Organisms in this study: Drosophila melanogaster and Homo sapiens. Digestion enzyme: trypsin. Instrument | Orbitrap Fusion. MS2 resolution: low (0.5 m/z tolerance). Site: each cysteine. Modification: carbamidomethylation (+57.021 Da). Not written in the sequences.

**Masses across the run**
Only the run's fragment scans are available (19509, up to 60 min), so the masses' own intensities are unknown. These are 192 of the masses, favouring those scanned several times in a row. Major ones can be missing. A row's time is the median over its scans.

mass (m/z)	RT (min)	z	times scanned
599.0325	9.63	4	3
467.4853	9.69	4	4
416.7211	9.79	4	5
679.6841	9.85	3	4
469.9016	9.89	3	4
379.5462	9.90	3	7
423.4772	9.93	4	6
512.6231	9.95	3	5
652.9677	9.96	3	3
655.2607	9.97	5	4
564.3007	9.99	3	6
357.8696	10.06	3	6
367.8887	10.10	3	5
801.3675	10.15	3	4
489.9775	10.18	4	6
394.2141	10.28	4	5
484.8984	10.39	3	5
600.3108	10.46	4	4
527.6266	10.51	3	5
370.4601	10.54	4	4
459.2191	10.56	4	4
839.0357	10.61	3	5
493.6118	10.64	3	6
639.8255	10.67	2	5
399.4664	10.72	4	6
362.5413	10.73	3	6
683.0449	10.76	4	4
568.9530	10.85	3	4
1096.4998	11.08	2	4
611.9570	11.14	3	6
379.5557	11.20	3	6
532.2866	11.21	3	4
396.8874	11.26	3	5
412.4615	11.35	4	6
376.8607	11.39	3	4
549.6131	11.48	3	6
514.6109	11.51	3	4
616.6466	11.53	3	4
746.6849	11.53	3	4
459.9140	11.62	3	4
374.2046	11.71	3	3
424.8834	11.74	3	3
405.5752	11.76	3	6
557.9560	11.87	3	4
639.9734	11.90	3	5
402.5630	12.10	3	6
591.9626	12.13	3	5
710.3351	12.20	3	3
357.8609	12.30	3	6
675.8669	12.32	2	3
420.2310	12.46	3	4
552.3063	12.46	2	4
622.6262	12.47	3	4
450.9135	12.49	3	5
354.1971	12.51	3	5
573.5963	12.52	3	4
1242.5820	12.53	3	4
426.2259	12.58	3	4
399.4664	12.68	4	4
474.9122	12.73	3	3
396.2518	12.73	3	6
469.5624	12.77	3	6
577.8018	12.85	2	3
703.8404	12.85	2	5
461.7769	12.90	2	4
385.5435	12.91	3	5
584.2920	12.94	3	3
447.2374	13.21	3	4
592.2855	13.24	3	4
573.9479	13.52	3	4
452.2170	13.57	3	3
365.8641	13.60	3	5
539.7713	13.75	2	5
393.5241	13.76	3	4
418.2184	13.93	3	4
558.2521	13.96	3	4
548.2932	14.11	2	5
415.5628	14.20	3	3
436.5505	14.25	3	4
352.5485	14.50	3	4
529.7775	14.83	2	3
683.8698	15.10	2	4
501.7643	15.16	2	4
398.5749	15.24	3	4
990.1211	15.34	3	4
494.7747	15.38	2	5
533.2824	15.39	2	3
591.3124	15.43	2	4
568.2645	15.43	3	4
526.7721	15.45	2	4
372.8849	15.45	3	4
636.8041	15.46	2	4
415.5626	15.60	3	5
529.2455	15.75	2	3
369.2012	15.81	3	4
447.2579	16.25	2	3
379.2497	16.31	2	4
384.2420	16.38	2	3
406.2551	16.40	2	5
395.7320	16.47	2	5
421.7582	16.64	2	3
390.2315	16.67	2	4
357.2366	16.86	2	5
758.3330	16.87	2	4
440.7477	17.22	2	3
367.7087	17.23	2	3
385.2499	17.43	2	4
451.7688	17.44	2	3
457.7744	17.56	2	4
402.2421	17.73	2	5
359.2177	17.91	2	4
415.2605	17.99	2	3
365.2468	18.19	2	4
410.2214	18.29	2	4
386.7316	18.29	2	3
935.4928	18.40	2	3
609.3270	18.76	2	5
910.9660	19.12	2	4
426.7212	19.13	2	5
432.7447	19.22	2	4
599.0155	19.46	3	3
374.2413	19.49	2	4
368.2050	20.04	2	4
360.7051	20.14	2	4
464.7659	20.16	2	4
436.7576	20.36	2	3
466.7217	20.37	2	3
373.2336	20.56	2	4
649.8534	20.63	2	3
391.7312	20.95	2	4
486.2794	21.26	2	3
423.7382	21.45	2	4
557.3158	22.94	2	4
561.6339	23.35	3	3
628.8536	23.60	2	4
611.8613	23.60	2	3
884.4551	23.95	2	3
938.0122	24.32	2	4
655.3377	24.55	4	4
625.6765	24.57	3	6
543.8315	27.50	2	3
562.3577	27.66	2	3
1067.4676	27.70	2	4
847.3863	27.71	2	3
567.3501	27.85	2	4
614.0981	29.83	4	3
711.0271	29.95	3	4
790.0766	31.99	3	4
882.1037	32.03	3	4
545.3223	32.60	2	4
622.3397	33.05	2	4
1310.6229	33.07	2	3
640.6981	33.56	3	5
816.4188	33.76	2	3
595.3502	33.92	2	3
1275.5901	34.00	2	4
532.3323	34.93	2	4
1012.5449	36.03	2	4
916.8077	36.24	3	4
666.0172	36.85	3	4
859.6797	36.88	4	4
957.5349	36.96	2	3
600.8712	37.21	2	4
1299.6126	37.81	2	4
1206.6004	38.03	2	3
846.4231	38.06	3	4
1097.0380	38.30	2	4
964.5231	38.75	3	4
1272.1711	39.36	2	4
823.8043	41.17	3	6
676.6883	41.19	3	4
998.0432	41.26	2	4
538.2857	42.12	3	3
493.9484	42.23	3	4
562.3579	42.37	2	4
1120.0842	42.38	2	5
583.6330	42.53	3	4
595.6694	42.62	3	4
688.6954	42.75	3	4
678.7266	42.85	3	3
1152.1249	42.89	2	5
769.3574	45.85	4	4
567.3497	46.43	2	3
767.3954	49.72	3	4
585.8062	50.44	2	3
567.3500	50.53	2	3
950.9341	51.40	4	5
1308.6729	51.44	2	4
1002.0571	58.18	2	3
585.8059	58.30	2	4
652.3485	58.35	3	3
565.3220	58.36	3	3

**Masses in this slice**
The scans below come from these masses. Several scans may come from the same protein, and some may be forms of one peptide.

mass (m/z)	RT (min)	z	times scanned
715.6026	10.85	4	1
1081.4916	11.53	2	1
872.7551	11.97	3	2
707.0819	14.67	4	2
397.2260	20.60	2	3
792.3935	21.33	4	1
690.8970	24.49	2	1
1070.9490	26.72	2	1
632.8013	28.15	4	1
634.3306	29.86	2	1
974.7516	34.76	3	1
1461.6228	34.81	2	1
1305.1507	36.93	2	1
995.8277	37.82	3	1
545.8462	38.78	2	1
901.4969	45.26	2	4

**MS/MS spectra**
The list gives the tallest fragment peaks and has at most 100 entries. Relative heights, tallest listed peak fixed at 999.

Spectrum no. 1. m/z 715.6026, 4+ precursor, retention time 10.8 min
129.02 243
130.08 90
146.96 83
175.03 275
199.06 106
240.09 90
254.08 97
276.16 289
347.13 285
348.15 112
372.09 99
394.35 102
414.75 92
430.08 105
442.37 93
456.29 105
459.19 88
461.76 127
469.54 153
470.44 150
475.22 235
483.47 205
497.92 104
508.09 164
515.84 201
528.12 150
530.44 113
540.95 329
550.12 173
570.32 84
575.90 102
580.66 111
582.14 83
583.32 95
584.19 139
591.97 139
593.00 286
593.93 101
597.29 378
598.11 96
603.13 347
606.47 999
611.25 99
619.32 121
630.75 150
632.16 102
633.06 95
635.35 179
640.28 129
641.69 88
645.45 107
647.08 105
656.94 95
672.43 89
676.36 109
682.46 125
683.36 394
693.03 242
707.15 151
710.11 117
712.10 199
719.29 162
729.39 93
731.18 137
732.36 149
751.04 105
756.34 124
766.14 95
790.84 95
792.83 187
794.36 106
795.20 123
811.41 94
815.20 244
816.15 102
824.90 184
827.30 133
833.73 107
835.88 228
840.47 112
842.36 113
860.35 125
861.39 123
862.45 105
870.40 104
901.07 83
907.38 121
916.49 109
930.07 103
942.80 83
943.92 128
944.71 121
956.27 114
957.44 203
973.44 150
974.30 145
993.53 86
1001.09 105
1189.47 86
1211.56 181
Candidates, best first:
  SRKPAPSEASSIPSSTSSENQQQQATR	confident, 99%
From: Histone-lysine N-methyltransferase Suv4-20 (Hmt4-20, Q9W5E0, Drosophila melanogaster)
Peak identities: 175.03 is y1, 276.16 is y2, 347.13 is y3, 372.09 is b3, 475.22 is y4, 540.95 is b11-H2O^2+, 597.29 is b12-H2O^2+, 603.13 is y5, 606.47 is b12^2+, 619.32 is b6-H2O, 824.90 is y15^2+, 835.88 is b17^2+, 842.36 is y7-NH3, 907.38 is b9-NH3, 943.92 is b19^2+, 973.44 is y8, 1001.09 is b20^2+, 1189.47 is y10, 1211.56 is b12

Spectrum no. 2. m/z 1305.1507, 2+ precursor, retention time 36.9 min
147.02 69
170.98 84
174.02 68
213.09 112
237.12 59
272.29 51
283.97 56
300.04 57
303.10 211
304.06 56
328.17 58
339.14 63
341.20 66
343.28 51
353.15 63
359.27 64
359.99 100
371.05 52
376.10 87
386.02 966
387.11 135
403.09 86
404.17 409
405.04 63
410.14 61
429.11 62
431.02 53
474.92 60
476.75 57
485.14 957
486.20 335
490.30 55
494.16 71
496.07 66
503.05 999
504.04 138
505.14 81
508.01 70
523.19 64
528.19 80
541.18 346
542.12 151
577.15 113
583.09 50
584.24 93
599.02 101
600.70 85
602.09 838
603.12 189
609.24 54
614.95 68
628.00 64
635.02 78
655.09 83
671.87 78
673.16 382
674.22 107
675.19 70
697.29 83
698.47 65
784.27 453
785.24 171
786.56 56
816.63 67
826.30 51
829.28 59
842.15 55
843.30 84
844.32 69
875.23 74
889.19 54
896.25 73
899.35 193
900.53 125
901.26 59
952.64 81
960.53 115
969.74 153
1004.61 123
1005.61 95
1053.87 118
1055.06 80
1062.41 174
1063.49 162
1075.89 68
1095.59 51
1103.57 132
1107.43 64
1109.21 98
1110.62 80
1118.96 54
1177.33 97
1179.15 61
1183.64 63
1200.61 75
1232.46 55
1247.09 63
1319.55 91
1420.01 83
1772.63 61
Candidates, best first:
  (+42.01)-METVVAFNNELSGLYDSRPPISK	confident, 99%
From: Insulator su(Hw) mRNA adaptor, isoform B (Isha, A8DYK5, Drosophila melanogaster)
Peak identities: 147.02 is y1, 174.02 is b1, 303.10 is b2, 376.10 is a3, 386.02 is b3-H2O, 387.11 is b3-H2O 13C, 404.17 is b3, 405.04 is b3 13C, 485.14 is b4-H2O, 486.20 is b4-H2O 13C, 503.05 is b4, 504.04 is b4 13C, 523.19 is y5-H2O, 541.18 is y5, 542.12 is y5 13C, 584.24 is b5-H2O, 602.09 is b5, 603.12 is b5 13C, 655.09 is b6-H2O, 673.16 is b6, 674.22 is b6 13C, 697.29 is y6, 784.27 is y7, 785.24 is y7 13C, 899.35 is y8, 900.53 is y8 13C, 1004.61 is y18^2+, 1053.87 is y19^2+, 1062.41 is y9, 1103.57 is y20^2+, 1177.33 is b10, 1232.46 is y11, 1319.55 is y12

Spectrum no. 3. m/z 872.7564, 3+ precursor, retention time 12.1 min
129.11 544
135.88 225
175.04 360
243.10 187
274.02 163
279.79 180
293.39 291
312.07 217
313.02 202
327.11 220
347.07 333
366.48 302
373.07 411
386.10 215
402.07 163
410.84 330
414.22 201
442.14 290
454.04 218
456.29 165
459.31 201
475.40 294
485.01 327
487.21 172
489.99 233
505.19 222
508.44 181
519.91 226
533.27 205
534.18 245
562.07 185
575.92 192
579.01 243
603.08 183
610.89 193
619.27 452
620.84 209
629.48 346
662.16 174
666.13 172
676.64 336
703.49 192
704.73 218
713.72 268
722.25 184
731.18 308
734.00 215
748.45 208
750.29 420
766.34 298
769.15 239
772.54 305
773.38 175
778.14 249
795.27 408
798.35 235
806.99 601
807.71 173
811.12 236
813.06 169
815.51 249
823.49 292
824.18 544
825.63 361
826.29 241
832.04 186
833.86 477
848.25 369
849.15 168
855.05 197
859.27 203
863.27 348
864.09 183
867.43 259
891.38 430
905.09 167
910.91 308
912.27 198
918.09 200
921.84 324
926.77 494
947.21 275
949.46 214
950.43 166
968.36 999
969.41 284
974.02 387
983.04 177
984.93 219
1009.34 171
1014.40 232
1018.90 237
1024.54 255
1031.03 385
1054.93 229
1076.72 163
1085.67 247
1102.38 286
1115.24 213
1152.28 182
Compared with scan 1, this peptide measures about 243.13 Da lighter. Shared peaks include scan 1's y1, y3 and y5. Shifted by that mass, divided by the ion's charge: that scan's b12^2+ to 485.01 (b10^2+ here).
Candidates, best first:
  KPAPSEASSIPSSTSSENQQQQATR	confident, 99%
From: Histone-lysine N-methyltransferase Suv4-20 (Hmt4-20, Q9W5E0, Drosophila melanogaster)
Peak identities: 175.04 is y1, 347.07 is y3, 485.01 is b10^2+, 533.27 is b11^2+, 603.08 is y5, 731.18 is y6, 750.29 is b8-H2O, 859.27 is y7, 968.36 is b10 or y18^2+, 1102.38 is y9

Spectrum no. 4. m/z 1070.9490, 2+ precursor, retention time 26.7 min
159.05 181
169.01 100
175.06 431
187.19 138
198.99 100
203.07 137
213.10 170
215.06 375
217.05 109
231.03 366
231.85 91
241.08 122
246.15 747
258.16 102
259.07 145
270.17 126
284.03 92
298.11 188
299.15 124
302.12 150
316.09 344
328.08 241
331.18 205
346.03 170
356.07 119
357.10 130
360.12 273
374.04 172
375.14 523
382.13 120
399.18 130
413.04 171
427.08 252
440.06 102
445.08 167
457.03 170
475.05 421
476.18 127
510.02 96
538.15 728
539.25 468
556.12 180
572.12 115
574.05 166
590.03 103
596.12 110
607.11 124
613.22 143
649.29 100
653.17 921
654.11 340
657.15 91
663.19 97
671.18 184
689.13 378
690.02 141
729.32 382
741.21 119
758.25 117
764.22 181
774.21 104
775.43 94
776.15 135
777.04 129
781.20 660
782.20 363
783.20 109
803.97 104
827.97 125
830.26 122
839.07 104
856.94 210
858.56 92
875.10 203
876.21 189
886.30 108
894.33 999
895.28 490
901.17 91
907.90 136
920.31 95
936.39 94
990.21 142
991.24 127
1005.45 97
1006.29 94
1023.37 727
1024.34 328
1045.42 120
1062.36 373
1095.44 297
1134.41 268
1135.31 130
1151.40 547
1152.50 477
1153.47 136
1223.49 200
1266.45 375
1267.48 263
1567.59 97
Candidates, best first:
  VDTEEDWDQELQDYEAR	confident, 99%
From: Insulator su(Hw) mRNA adaptor, isoform B (Isha, A8DYK5, Drosophila melanogaster)
Peak identities: 159.05 is imm. W, 175.06 is y1, 215.06 is b2, 246.15 is y2, 298.11 is b3-H2O, 316.09 is b3, 357.10 is y3-H2O, 375.14 is y3, 427.08 is b4-H2O, 445.08 is b4, 538.15 is y4, 556.12 is b5-H2O, 574.05 is b5, 653.17 is y5, 654.11 is y5 13C, 671.18 is b6-H2O, 689.13 is b6, 690.02 is b6 13C, 764.22 is y6-NH3, 781.20 is y6, 782.20 is y6 13C, 875.10 is b7, 894.33 is y7, 895.28 is y7 13C, 990.21 is b8, 1023.37 is y8, 1024.34 is y8 13C, 1134.41 is y9-NH3, 1135.31 is y9-NH3 13C, 1151.40 is y9, 1152.50 is y9 13C, 1266.45 is y10, 1267.48 is y10 13C, 1567.59 is y12

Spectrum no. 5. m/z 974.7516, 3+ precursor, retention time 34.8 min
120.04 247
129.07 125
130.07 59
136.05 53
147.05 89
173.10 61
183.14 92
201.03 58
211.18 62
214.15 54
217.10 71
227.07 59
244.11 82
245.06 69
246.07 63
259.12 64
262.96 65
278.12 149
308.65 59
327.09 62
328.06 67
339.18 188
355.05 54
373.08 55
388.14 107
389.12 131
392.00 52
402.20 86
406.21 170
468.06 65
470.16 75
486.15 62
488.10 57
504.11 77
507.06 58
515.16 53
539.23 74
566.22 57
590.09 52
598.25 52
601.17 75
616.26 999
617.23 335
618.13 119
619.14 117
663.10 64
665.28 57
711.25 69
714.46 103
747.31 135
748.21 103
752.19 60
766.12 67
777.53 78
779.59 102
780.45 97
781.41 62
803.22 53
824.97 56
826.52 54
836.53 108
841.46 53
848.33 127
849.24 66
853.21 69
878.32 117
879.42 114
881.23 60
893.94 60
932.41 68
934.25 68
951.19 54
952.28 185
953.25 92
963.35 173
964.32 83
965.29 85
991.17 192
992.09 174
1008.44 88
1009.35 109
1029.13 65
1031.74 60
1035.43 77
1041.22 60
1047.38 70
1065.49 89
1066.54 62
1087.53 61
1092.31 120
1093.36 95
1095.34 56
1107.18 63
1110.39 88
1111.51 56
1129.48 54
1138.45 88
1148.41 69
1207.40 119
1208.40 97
Candidates, best first:
  LSSDTDFDALEEGGMFDEDTMPIQMK	confident, 99%
From: Insulator su(Hw) mRNA adaptor, isoform B (Isha, A8DYK5, Drosophila melanogaster)
Peak identities: 120.04 is imm. F, 129.07 is y1-H2O, 147.05 is y1, 173.10 is a2, 201.03 is b2, 278.12 is y2, 388.14 is y3-H2O, 389.12 is y3-NH3, 406.21 is y3, 486.15 is b5-H2O, 504.11 is b5, 598.25 is y5-H2O, 601.17 is b6-H2O, 616.26 is y5, 617.23 is y5 13C, 747.31 is y6, 848.33 is y7, 881.23 is b8, 934.25 is b9-H2O, 952.28 is b9, 953.25 is b9 13C, 963.35 is y8, 964.32 is y8 13C, 1047.38 is b10-H2O, 1065.49 is b10, 1066.54 is b10 13C, 1092.31 is y9, 1093.36 is y9 13C, 1207.40 is y10, 1208.40 is y10 13C

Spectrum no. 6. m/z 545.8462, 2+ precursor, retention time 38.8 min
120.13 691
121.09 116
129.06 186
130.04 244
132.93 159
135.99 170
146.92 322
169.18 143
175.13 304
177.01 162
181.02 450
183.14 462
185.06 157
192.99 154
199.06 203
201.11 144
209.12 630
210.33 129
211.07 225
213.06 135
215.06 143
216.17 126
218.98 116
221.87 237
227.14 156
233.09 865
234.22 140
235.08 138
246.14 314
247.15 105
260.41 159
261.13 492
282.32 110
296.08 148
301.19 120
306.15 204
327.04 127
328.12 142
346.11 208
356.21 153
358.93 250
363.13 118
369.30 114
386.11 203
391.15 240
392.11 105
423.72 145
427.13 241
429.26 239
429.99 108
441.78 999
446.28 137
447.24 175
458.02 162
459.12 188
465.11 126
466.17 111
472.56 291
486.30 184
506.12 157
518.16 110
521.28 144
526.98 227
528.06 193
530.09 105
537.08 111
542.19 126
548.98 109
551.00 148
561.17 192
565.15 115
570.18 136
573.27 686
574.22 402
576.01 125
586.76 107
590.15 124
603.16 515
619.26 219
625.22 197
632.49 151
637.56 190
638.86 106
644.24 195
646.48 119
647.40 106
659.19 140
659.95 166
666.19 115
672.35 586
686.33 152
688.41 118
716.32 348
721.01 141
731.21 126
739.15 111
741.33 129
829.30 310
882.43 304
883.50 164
Candidates, best first:
  (-17.03)-QPPLVTLLVK	confident, 99%
From: FI23359p1 (CG14174-RA, T2GGJ7, Drosophila melanogaster)
Peak identities: 146.92 is y1, 181.02 is a2, 209.12 is b2, 246.14 is y2, 306.15 is b3, 391.15 is a4, 441.78 is y8^2+, 518.16 is b5, 573.27 is y5, 619.26 is b6, 672.35 is y6, 882.43 is y8, 883.50 is y8 13C

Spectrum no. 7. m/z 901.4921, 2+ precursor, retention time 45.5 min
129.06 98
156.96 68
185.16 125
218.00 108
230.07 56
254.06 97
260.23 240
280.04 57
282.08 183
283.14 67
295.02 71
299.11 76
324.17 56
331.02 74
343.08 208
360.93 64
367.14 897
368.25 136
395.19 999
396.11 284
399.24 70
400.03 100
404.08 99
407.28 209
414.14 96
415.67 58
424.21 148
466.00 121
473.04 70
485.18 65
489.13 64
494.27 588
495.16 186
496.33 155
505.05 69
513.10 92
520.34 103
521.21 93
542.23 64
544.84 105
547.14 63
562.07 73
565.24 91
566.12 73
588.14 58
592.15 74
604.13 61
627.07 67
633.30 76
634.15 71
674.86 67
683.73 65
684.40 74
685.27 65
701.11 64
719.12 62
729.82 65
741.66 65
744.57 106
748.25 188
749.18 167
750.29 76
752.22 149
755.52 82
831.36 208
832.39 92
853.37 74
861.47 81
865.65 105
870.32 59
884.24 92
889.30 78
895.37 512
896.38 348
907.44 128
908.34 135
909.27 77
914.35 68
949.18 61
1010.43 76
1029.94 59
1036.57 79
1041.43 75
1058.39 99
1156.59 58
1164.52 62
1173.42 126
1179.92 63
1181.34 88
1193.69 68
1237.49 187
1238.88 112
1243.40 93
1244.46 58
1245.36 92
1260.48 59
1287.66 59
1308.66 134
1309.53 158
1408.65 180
Candidates, best first:
  (-17.03)-QVAIVADNIFDLLM(+15.99)LK	confident, 99%
From: Mediator of RNA polymerase II transcription subunit 20 (MED20, P91641, Drosophila melanogaster)
Peak identities: 129.06 is y1-H2O, 254.06 is a3, 260.23 is y2, 282.08 is b3, 367.14 is a4, 395.19 is b4, 396.11 is b4 13C, 407.28 is y3, 494.27 is b5, 495.16 is b5 13C, 520.34 is y4, 565.24 is b6, 633.30 is y5, 748.25 is y6, 895.37 is y7, 896.38 is y7 13C, 907.44 is b9, 1036.57 is b10-H2O, 1237.49 is y10, 1308.66 is y11

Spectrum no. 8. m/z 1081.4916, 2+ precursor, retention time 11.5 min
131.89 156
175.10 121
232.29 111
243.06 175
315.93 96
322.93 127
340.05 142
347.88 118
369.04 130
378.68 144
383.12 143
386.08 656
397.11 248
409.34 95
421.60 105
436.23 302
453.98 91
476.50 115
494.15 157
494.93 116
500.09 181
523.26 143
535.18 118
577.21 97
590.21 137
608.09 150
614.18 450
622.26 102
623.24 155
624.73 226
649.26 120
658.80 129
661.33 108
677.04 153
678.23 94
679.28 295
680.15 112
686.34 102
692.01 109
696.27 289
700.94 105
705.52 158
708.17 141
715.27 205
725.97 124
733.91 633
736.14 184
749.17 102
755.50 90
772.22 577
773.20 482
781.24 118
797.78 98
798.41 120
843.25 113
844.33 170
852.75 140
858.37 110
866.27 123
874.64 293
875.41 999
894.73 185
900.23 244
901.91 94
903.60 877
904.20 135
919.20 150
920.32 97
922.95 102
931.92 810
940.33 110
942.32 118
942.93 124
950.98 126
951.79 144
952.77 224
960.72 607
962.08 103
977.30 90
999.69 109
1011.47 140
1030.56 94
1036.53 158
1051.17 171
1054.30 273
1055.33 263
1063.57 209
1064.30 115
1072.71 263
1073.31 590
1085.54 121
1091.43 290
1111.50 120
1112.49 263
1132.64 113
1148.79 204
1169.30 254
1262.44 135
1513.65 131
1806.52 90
Candidates, best first:
  NQGGGPGGAGPSGGGPGGAGTGGGGPGGR	confident, 99%
From: Insulator su(Hw) mRNA adaptor, isoform B (Isha, A8DYK5, Drosophila melanogaster)
Peak identities: 175.10 is y1, 243.06 is b2, 340.05 is b4-NH3, 369.04 is y4-NH3, 386.08 is y4, 397.11 is b5-NH3, 494.15 is b6-NH3, 500.09 is y6, 608.09 is b8-NH3, 614.18 is y8, 679.28 is b9-NH3, 680.15 is b9-NH3 13C, 696.27 is b9, 715.27 is y9, 733.91 is y20^2+, 736.14 is b10-NH3, 772.22 is y10, 797.78 is y22^2+, 843.25 is y11, 900.23 is y12, 903.60 is y25^2+, 919.20 is b12-H2O, 931.92 is y26^2+, 940.33 is y13-NH3, 960.72 is y27^2+, 977.30 is b13-NH3, 1051.17 is b14, 1054.30 is y14, 1073.31 is prec-NH3^2+, 1111.50 is y15, 1262.44 is b17

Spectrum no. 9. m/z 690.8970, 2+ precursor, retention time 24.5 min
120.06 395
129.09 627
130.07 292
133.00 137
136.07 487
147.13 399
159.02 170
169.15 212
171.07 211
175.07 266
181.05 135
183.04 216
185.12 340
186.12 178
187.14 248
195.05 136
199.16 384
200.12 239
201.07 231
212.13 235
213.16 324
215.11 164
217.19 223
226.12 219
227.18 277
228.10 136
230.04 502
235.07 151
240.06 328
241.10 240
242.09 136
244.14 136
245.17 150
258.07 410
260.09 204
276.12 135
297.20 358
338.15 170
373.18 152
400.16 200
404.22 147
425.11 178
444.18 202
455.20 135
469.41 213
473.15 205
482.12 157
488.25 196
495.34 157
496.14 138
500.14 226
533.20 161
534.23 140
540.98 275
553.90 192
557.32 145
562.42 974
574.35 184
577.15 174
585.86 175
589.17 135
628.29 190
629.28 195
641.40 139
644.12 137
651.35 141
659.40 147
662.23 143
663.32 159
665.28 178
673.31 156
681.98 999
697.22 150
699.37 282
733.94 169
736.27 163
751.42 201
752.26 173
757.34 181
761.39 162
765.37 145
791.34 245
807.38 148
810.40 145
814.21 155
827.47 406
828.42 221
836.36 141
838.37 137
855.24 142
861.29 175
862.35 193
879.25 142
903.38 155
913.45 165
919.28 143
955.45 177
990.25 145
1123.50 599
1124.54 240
Candidates, best first:
  QEPAQQAALALLK	confident, 99%
From: RH49436p (msi, Q8MS04, Drosophila melanogaster)
Peak identities: 129.09 is y1-H2O, 147.13 is y1, 230.04 is a2, 240.06 is b2-H2O, 258.07 is b2, 260.09 is y2, 338.15 is b3-NH3, 373.18 is y3, 444.18 is y4, 557.32 is y5, 562.42 is y11^2+, 628.29 is y6, 665.28 is b6-NH3, 681.98 is prec-H2O^2+, 699.37 is y7, 736.27 is b7-NH3, 807.38 is b8-NH3, 827.47 is y8, 828.42 is y8 13C, 955.45 is y9, 1123.50 is y11, 1124.54 is y11 13C

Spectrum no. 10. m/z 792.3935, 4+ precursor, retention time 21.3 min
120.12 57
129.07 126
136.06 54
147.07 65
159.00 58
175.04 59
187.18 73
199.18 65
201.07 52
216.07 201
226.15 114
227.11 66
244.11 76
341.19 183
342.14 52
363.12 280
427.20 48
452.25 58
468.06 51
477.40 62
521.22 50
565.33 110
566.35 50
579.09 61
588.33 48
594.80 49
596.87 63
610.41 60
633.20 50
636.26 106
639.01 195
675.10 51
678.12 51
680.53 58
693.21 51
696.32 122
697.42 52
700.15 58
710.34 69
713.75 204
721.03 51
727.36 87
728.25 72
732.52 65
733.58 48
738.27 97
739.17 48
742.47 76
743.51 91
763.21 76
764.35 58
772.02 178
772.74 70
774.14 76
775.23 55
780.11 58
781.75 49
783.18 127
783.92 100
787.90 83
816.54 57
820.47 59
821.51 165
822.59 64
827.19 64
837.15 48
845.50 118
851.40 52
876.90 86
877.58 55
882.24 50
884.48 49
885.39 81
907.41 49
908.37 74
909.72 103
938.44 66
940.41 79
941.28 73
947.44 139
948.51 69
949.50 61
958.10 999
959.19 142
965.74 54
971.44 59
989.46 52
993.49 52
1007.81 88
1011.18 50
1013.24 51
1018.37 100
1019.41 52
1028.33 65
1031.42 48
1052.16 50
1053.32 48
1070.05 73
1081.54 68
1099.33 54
Candidates, best first:
  HVTLMGGMGSGPGSQQVGPNVHMSPAVAGLHR	confident, 99%
From: Mediator of RNA polymerase II transcription subunit 20 (MED20, P91641, Drosophila melanogaster)
Peak identities: 175.04 is y1, 226.15 is b4^2+, 696.32 is b7, 697.42 is b7 13C, 713.75 is y21^3+, 743.51 is y14^2+, 772.02 is y15^2+, 783.18 is b24^3+, 787.90 is prec-H2O^4+, 820.47 is y8, 821.51 is y16^2+, 884.48 is b9, 885.39 is y17^2+, 907.41 is y9, 947.44 is b20^2+, 971.44 is b10, 1028.33 is b11

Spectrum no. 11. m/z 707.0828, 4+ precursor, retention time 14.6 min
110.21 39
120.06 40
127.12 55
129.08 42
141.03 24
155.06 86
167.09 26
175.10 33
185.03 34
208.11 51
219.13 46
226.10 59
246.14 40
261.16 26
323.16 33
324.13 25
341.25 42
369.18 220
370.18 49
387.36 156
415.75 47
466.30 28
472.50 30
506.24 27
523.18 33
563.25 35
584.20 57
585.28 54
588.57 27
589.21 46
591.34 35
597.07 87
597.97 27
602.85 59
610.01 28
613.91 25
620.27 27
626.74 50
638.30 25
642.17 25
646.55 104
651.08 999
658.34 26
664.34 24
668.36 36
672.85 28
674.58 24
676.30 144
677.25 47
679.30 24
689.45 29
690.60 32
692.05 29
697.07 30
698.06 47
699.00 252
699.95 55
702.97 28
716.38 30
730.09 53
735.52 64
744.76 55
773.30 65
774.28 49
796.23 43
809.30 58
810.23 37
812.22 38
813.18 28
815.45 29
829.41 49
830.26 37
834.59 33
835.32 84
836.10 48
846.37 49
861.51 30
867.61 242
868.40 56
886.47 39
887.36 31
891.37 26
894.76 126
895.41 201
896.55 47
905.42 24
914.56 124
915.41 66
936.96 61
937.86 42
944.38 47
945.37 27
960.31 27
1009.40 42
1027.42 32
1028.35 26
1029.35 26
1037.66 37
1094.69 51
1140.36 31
Candidates, best first: no confident match

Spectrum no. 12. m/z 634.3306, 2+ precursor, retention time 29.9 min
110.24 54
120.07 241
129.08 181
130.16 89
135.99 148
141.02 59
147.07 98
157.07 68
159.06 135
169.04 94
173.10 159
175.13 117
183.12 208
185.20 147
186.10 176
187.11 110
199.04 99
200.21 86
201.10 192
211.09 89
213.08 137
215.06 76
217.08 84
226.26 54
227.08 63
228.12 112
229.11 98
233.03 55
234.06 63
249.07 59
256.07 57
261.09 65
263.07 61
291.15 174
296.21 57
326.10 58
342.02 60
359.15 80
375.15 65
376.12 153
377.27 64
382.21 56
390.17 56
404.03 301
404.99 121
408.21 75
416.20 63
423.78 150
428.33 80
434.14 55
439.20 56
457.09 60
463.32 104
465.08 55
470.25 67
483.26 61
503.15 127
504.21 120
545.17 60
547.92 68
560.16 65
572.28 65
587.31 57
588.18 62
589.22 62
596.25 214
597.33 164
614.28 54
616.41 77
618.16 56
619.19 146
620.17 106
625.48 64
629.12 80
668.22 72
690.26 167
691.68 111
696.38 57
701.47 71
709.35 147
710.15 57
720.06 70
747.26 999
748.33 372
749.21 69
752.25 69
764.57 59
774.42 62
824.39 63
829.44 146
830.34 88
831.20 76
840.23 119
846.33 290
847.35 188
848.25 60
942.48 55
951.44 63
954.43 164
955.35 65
Candidates, best first:
  LSLNMIGMFNK	probable, 90%
From: Tetratricopeptide repeat protein 14 homolog (CG6621, Q9VGU5, Drosophila melanogaster)
Peak identities: 120.07 is imm. F, 129.08 is y1-H2O, 147.07 is y1, 173.10 is a2, 183.12 is b2-H2O, 201.10 is b2, 261.09 is y2, 296.21 is b3-H2O, 390.17 is y3-H2O, 408.21 is y3, 428.33 is b4, 596.25 is y5, 709.35 is y6, 710.15 is y6 13C, 840.23 is y7, 954.43 is y8, 955.35 is y8 13C

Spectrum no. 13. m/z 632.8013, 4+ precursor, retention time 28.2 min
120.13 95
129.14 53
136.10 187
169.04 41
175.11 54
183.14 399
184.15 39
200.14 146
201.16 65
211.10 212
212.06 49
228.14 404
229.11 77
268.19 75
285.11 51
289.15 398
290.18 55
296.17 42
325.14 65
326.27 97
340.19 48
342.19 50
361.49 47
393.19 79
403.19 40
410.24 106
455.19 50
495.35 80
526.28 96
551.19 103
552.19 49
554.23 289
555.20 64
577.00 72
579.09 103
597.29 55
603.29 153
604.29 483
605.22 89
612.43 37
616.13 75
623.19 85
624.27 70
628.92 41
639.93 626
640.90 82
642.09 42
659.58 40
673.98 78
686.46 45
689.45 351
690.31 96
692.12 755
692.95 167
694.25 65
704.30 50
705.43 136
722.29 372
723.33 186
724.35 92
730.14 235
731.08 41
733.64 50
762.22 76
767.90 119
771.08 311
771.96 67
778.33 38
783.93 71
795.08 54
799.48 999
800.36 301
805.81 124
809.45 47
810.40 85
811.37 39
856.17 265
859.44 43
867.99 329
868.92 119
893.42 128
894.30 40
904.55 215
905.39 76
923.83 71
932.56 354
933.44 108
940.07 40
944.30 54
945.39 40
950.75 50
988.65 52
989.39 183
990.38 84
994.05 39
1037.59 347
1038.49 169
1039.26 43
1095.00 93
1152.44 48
Candidates, best first:
  LNLNPIEHGMPRPDFMDFDNR	confident, 99%
From: Insulator su(Hw) mRNA adaptor, isoform B (Isha, A8DYK5, Drosophila melanogaster)
Peak identities: 120.13 is imm. F, 175.11 is y1, 200.14 is a2, 211.10 is b2-NH3, 228.14 is b2, 289.15 is y2, 455.19 is b4, 551.19 is y4, 579.09 is y14^3+ or y9^2+, 692.12 is y17^3+, 705.43 is y11^2+, 730.14 is y18^3+, 767.90 is y19^3+, 771.08 is y12^2+, 799.48 is y13^2+, 805.81 is y20^3+, 867.99 is y14^2+, 932.56 is y15^2+, 944.30 is y7, 945.39 is y7 13C, 988.65 is b9, 989.39 is b17^2+ or y16^2+, 1037.59 is y17^2+

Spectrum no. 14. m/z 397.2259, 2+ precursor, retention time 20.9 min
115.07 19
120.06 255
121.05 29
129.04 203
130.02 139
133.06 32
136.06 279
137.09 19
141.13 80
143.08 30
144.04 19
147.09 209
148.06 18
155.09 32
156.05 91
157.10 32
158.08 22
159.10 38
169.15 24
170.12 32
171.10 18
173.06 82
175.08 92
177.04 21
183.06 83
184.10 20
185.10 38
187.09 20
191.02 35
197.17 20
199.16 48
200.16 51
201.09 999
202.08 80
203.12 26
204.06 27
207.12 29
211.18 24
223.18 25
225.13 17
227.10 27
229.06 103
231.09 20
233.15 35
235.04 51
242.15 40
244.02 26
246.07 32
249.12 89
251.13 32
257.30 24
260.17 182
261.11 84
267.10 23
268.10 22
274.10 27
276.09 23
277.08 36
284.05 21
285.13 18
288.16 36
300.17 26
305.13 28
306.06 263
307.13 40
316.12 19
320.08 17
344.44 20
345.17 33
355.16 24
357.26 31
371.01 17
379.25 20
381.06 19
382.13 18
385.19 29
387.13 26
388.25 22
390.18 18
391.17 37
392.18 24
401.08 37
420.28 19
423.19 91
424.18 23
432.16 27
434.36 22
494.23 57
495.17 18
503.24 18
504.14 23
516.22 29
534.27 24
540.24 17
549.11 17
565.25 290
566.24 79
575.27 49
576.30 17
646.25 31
Candidates, best first:
  DIAAYIK	likely, 70%
From: Dynein light chain 1, cytoplasmic (ctp, Q24117, Drosophila melanogaster) (or a close relative), if the peptide is right
Peak identities: 129.04 is y1-H2O, 136.06 is imm. Y, 147.09 is y1, 201.09 is a2, 229.06 is b2, 242.15 is y2-H2O, 260.17 is y2, 300.17 is b3, 423.19 is y3, 424.18 is y3 13C, 494.23 is y4, 495.17 is y4 13C, 516.22 is b5-H2O, 534.27 is b5, 565.25 is y5, 566.24 is y5 13C

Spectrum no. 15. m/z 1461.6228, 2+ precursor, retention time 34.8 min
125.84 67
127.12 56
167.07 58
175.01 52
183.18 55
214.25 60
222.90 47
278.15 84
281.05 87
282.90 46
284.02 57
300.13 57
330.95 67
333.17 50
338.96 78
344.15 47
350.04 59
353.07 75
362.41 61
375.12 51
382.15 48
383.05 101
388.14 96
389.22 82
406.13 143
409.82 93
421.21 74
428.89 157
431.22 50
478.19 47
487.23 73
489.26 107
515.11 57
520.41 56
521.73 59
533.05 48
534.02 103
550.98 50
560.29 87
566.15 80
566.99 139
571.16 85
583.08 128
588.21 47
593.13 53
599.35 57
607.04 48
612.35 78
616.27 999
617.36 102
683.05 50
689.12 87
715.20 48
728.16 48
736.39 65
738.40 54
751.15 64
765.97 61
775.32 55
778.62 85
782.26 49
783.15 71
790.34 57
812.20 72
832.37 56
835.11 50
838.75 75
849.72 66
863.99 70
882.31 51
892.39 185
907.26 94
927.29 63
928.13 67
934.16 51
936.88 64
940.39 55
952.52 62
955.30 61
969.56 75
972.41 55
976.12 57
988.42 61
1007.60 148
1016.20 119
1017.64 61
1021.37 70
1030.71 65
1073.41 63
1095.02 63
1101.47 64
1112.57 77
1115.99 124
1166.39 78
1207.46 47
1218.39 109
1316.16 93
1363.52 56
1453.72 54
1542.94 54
Same neutral mass as scan 5, in a different charge state and at about the same time. Recurring here: that scan's b9, y2, y3, y5 and y10.
Candidates, best first:
  LSSDTDFDALEEGGMFDEDTMPIQMK	probable, 90%
From: Insulator su(Hw) mRNA adaptor, isoform B (Isha, A8DYK5, Drosophila melanogaster)
Peak identities: 183.18 is b2-H2O, 278.15 is y2, 375.12 is a4, 388.14 is y3-H2O, 406.13 is y3, 599.35 is y5-NH3, 616.27 is y5, 617.36 is y5 13C, 738.40 is a7, 952.52 is b9, 1166.39 is a11, 1207.46 is y10

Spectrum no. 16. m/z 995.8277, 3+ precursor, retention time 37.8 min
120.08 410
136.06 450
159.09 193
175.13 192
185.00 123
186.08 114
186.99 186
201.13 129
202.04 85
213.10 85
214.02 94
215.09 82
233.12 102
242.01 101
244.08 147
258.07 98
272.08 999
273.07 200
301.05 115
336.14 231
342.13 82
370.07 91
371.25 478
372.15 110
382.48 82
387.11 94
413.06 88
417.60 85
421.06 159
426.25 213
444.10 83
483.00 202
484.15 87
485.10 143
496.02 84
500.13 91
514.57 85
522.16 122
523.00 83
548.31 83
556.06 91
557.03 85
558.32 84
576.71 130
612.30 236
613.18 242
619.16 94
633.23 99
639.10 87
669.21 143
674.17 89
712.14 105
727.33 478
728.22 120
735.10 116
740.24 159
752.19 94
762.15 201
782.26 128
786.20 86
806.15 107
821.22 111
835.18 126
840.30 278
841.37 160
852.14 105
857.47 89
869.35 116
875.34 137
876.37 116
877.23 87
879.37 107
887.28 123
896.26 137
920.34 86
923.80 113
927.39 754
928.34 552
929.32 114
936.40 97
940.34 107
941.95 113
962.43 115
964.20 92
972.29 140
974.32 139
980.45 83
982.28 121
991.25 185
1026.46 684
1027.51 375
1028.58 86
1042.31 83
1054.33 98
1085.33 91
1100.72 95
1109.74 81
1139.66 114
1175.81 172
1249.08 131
Candidates, best first:
  LVYQEELSDTFGEYGDIVSIDQIVPR	confident, 99%
From: Insulator su(Hw) mRNA adaptor, isoform B (Isha, A8DYK5, Drosophila melanogaster)
Peak identities: 120.08 is imm. F, 136.06 is imm. Y, 175.13 is y1, 185.00 is a2, 213.10 is b2, 272.08 is y2, 371.25 is y3, 372.15 is y3 13C, 612.30 is y5, 633.23 is b5, 727.33 is y6, 728.22 is y6 13C, 762.15 is b6, 840.30 is y7, 841.37 is y7 13C, 875.34 is b7, 923.80 is b16^2+, 927.39 is y8, 928.34 is y8 13C, 962.43 is b8, 980.45 is b17^2+, 1026.46 is y9, 1027.51 is y9 13C, 1139.66 is y10

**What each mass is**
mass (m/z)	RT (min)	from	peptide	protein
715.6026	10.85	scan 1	SRKPAPSEASSIPSSTSSENQQQQATR	Hmt4-20
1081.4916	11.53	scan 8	NQGGGPGGAGPSGGGPGGAGTGGGGPGGR	Isha
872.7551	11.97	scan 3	KPAPSEASSIPSSTSSENQQQQATR	Hmt4-20
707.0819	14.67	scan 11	unknown	-
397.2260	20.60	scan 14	DIAAYIK (uncertain)	ctp (or a close relative), if the peptide is right
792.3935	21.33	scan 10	HVTLMGGMGSGPGSQQVGPNVHMSPAVAGLHR	MED20
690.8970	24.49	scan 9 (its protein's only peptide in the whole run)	QEPAQQAALALLK	msi (rests on one peptide)
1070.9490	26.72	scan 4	VDTEEDWDQELQDYEAR	Isha
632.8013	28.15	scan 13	LNLNPIEHGMPRPDFMDFDNR	Isha
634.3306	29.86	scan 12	LSLNMIGMFNK	CG6621
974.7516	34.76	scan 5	LSSDTDFDALEEGGMFDEDTMPIQMK	Isha
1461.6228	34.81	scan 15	LSSDTDFDALEEGGMFDEDTMPIQMK	Isha
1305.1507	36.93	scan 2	(+42.01)-METVVAFNNELSGLYDSRPPISK	Isha
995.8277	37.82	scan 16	LVYQEELSDTFGEYGDIVSIDQIVPR	Isha
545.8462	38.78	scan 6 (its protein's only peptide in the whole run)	(-17.03)-QPPLVTLLVK	FI23359p1 (T2GGJ7) (rests on one peptide)
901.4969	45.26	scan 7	(-17.03)-QVAIVADNIFDLLM(+15.99)LK	MED20

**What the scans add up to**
- Scans 1 and 3: 2 peptides of Histone-lysine N-methyltransferase Suv4-20 (Hmt4-20, Q9W5E0, Drosophila melanogaster). These scans cover residues 803-829 of its 1300 residues.
- Scans 2, 4, 5, 8, 13, 15 and 16: 6 peptides of Insulator su(Hw) mRNA adaptor, isoform B (Isha, A8DYK5, Drosophila melanogaster). These scans cover residues 1-23, 502-527, 590-615, 883-903, 976-1004 and 1160-1176 of its 1306 residues.
- Scans 7 and 10: 2 peptides of Mediator of RNA polymerase II transcription subunit 20 (MED20, P91641, Drosophila melanogaster). These scans cover residues 84-99 and 220-251 of its 252 residues.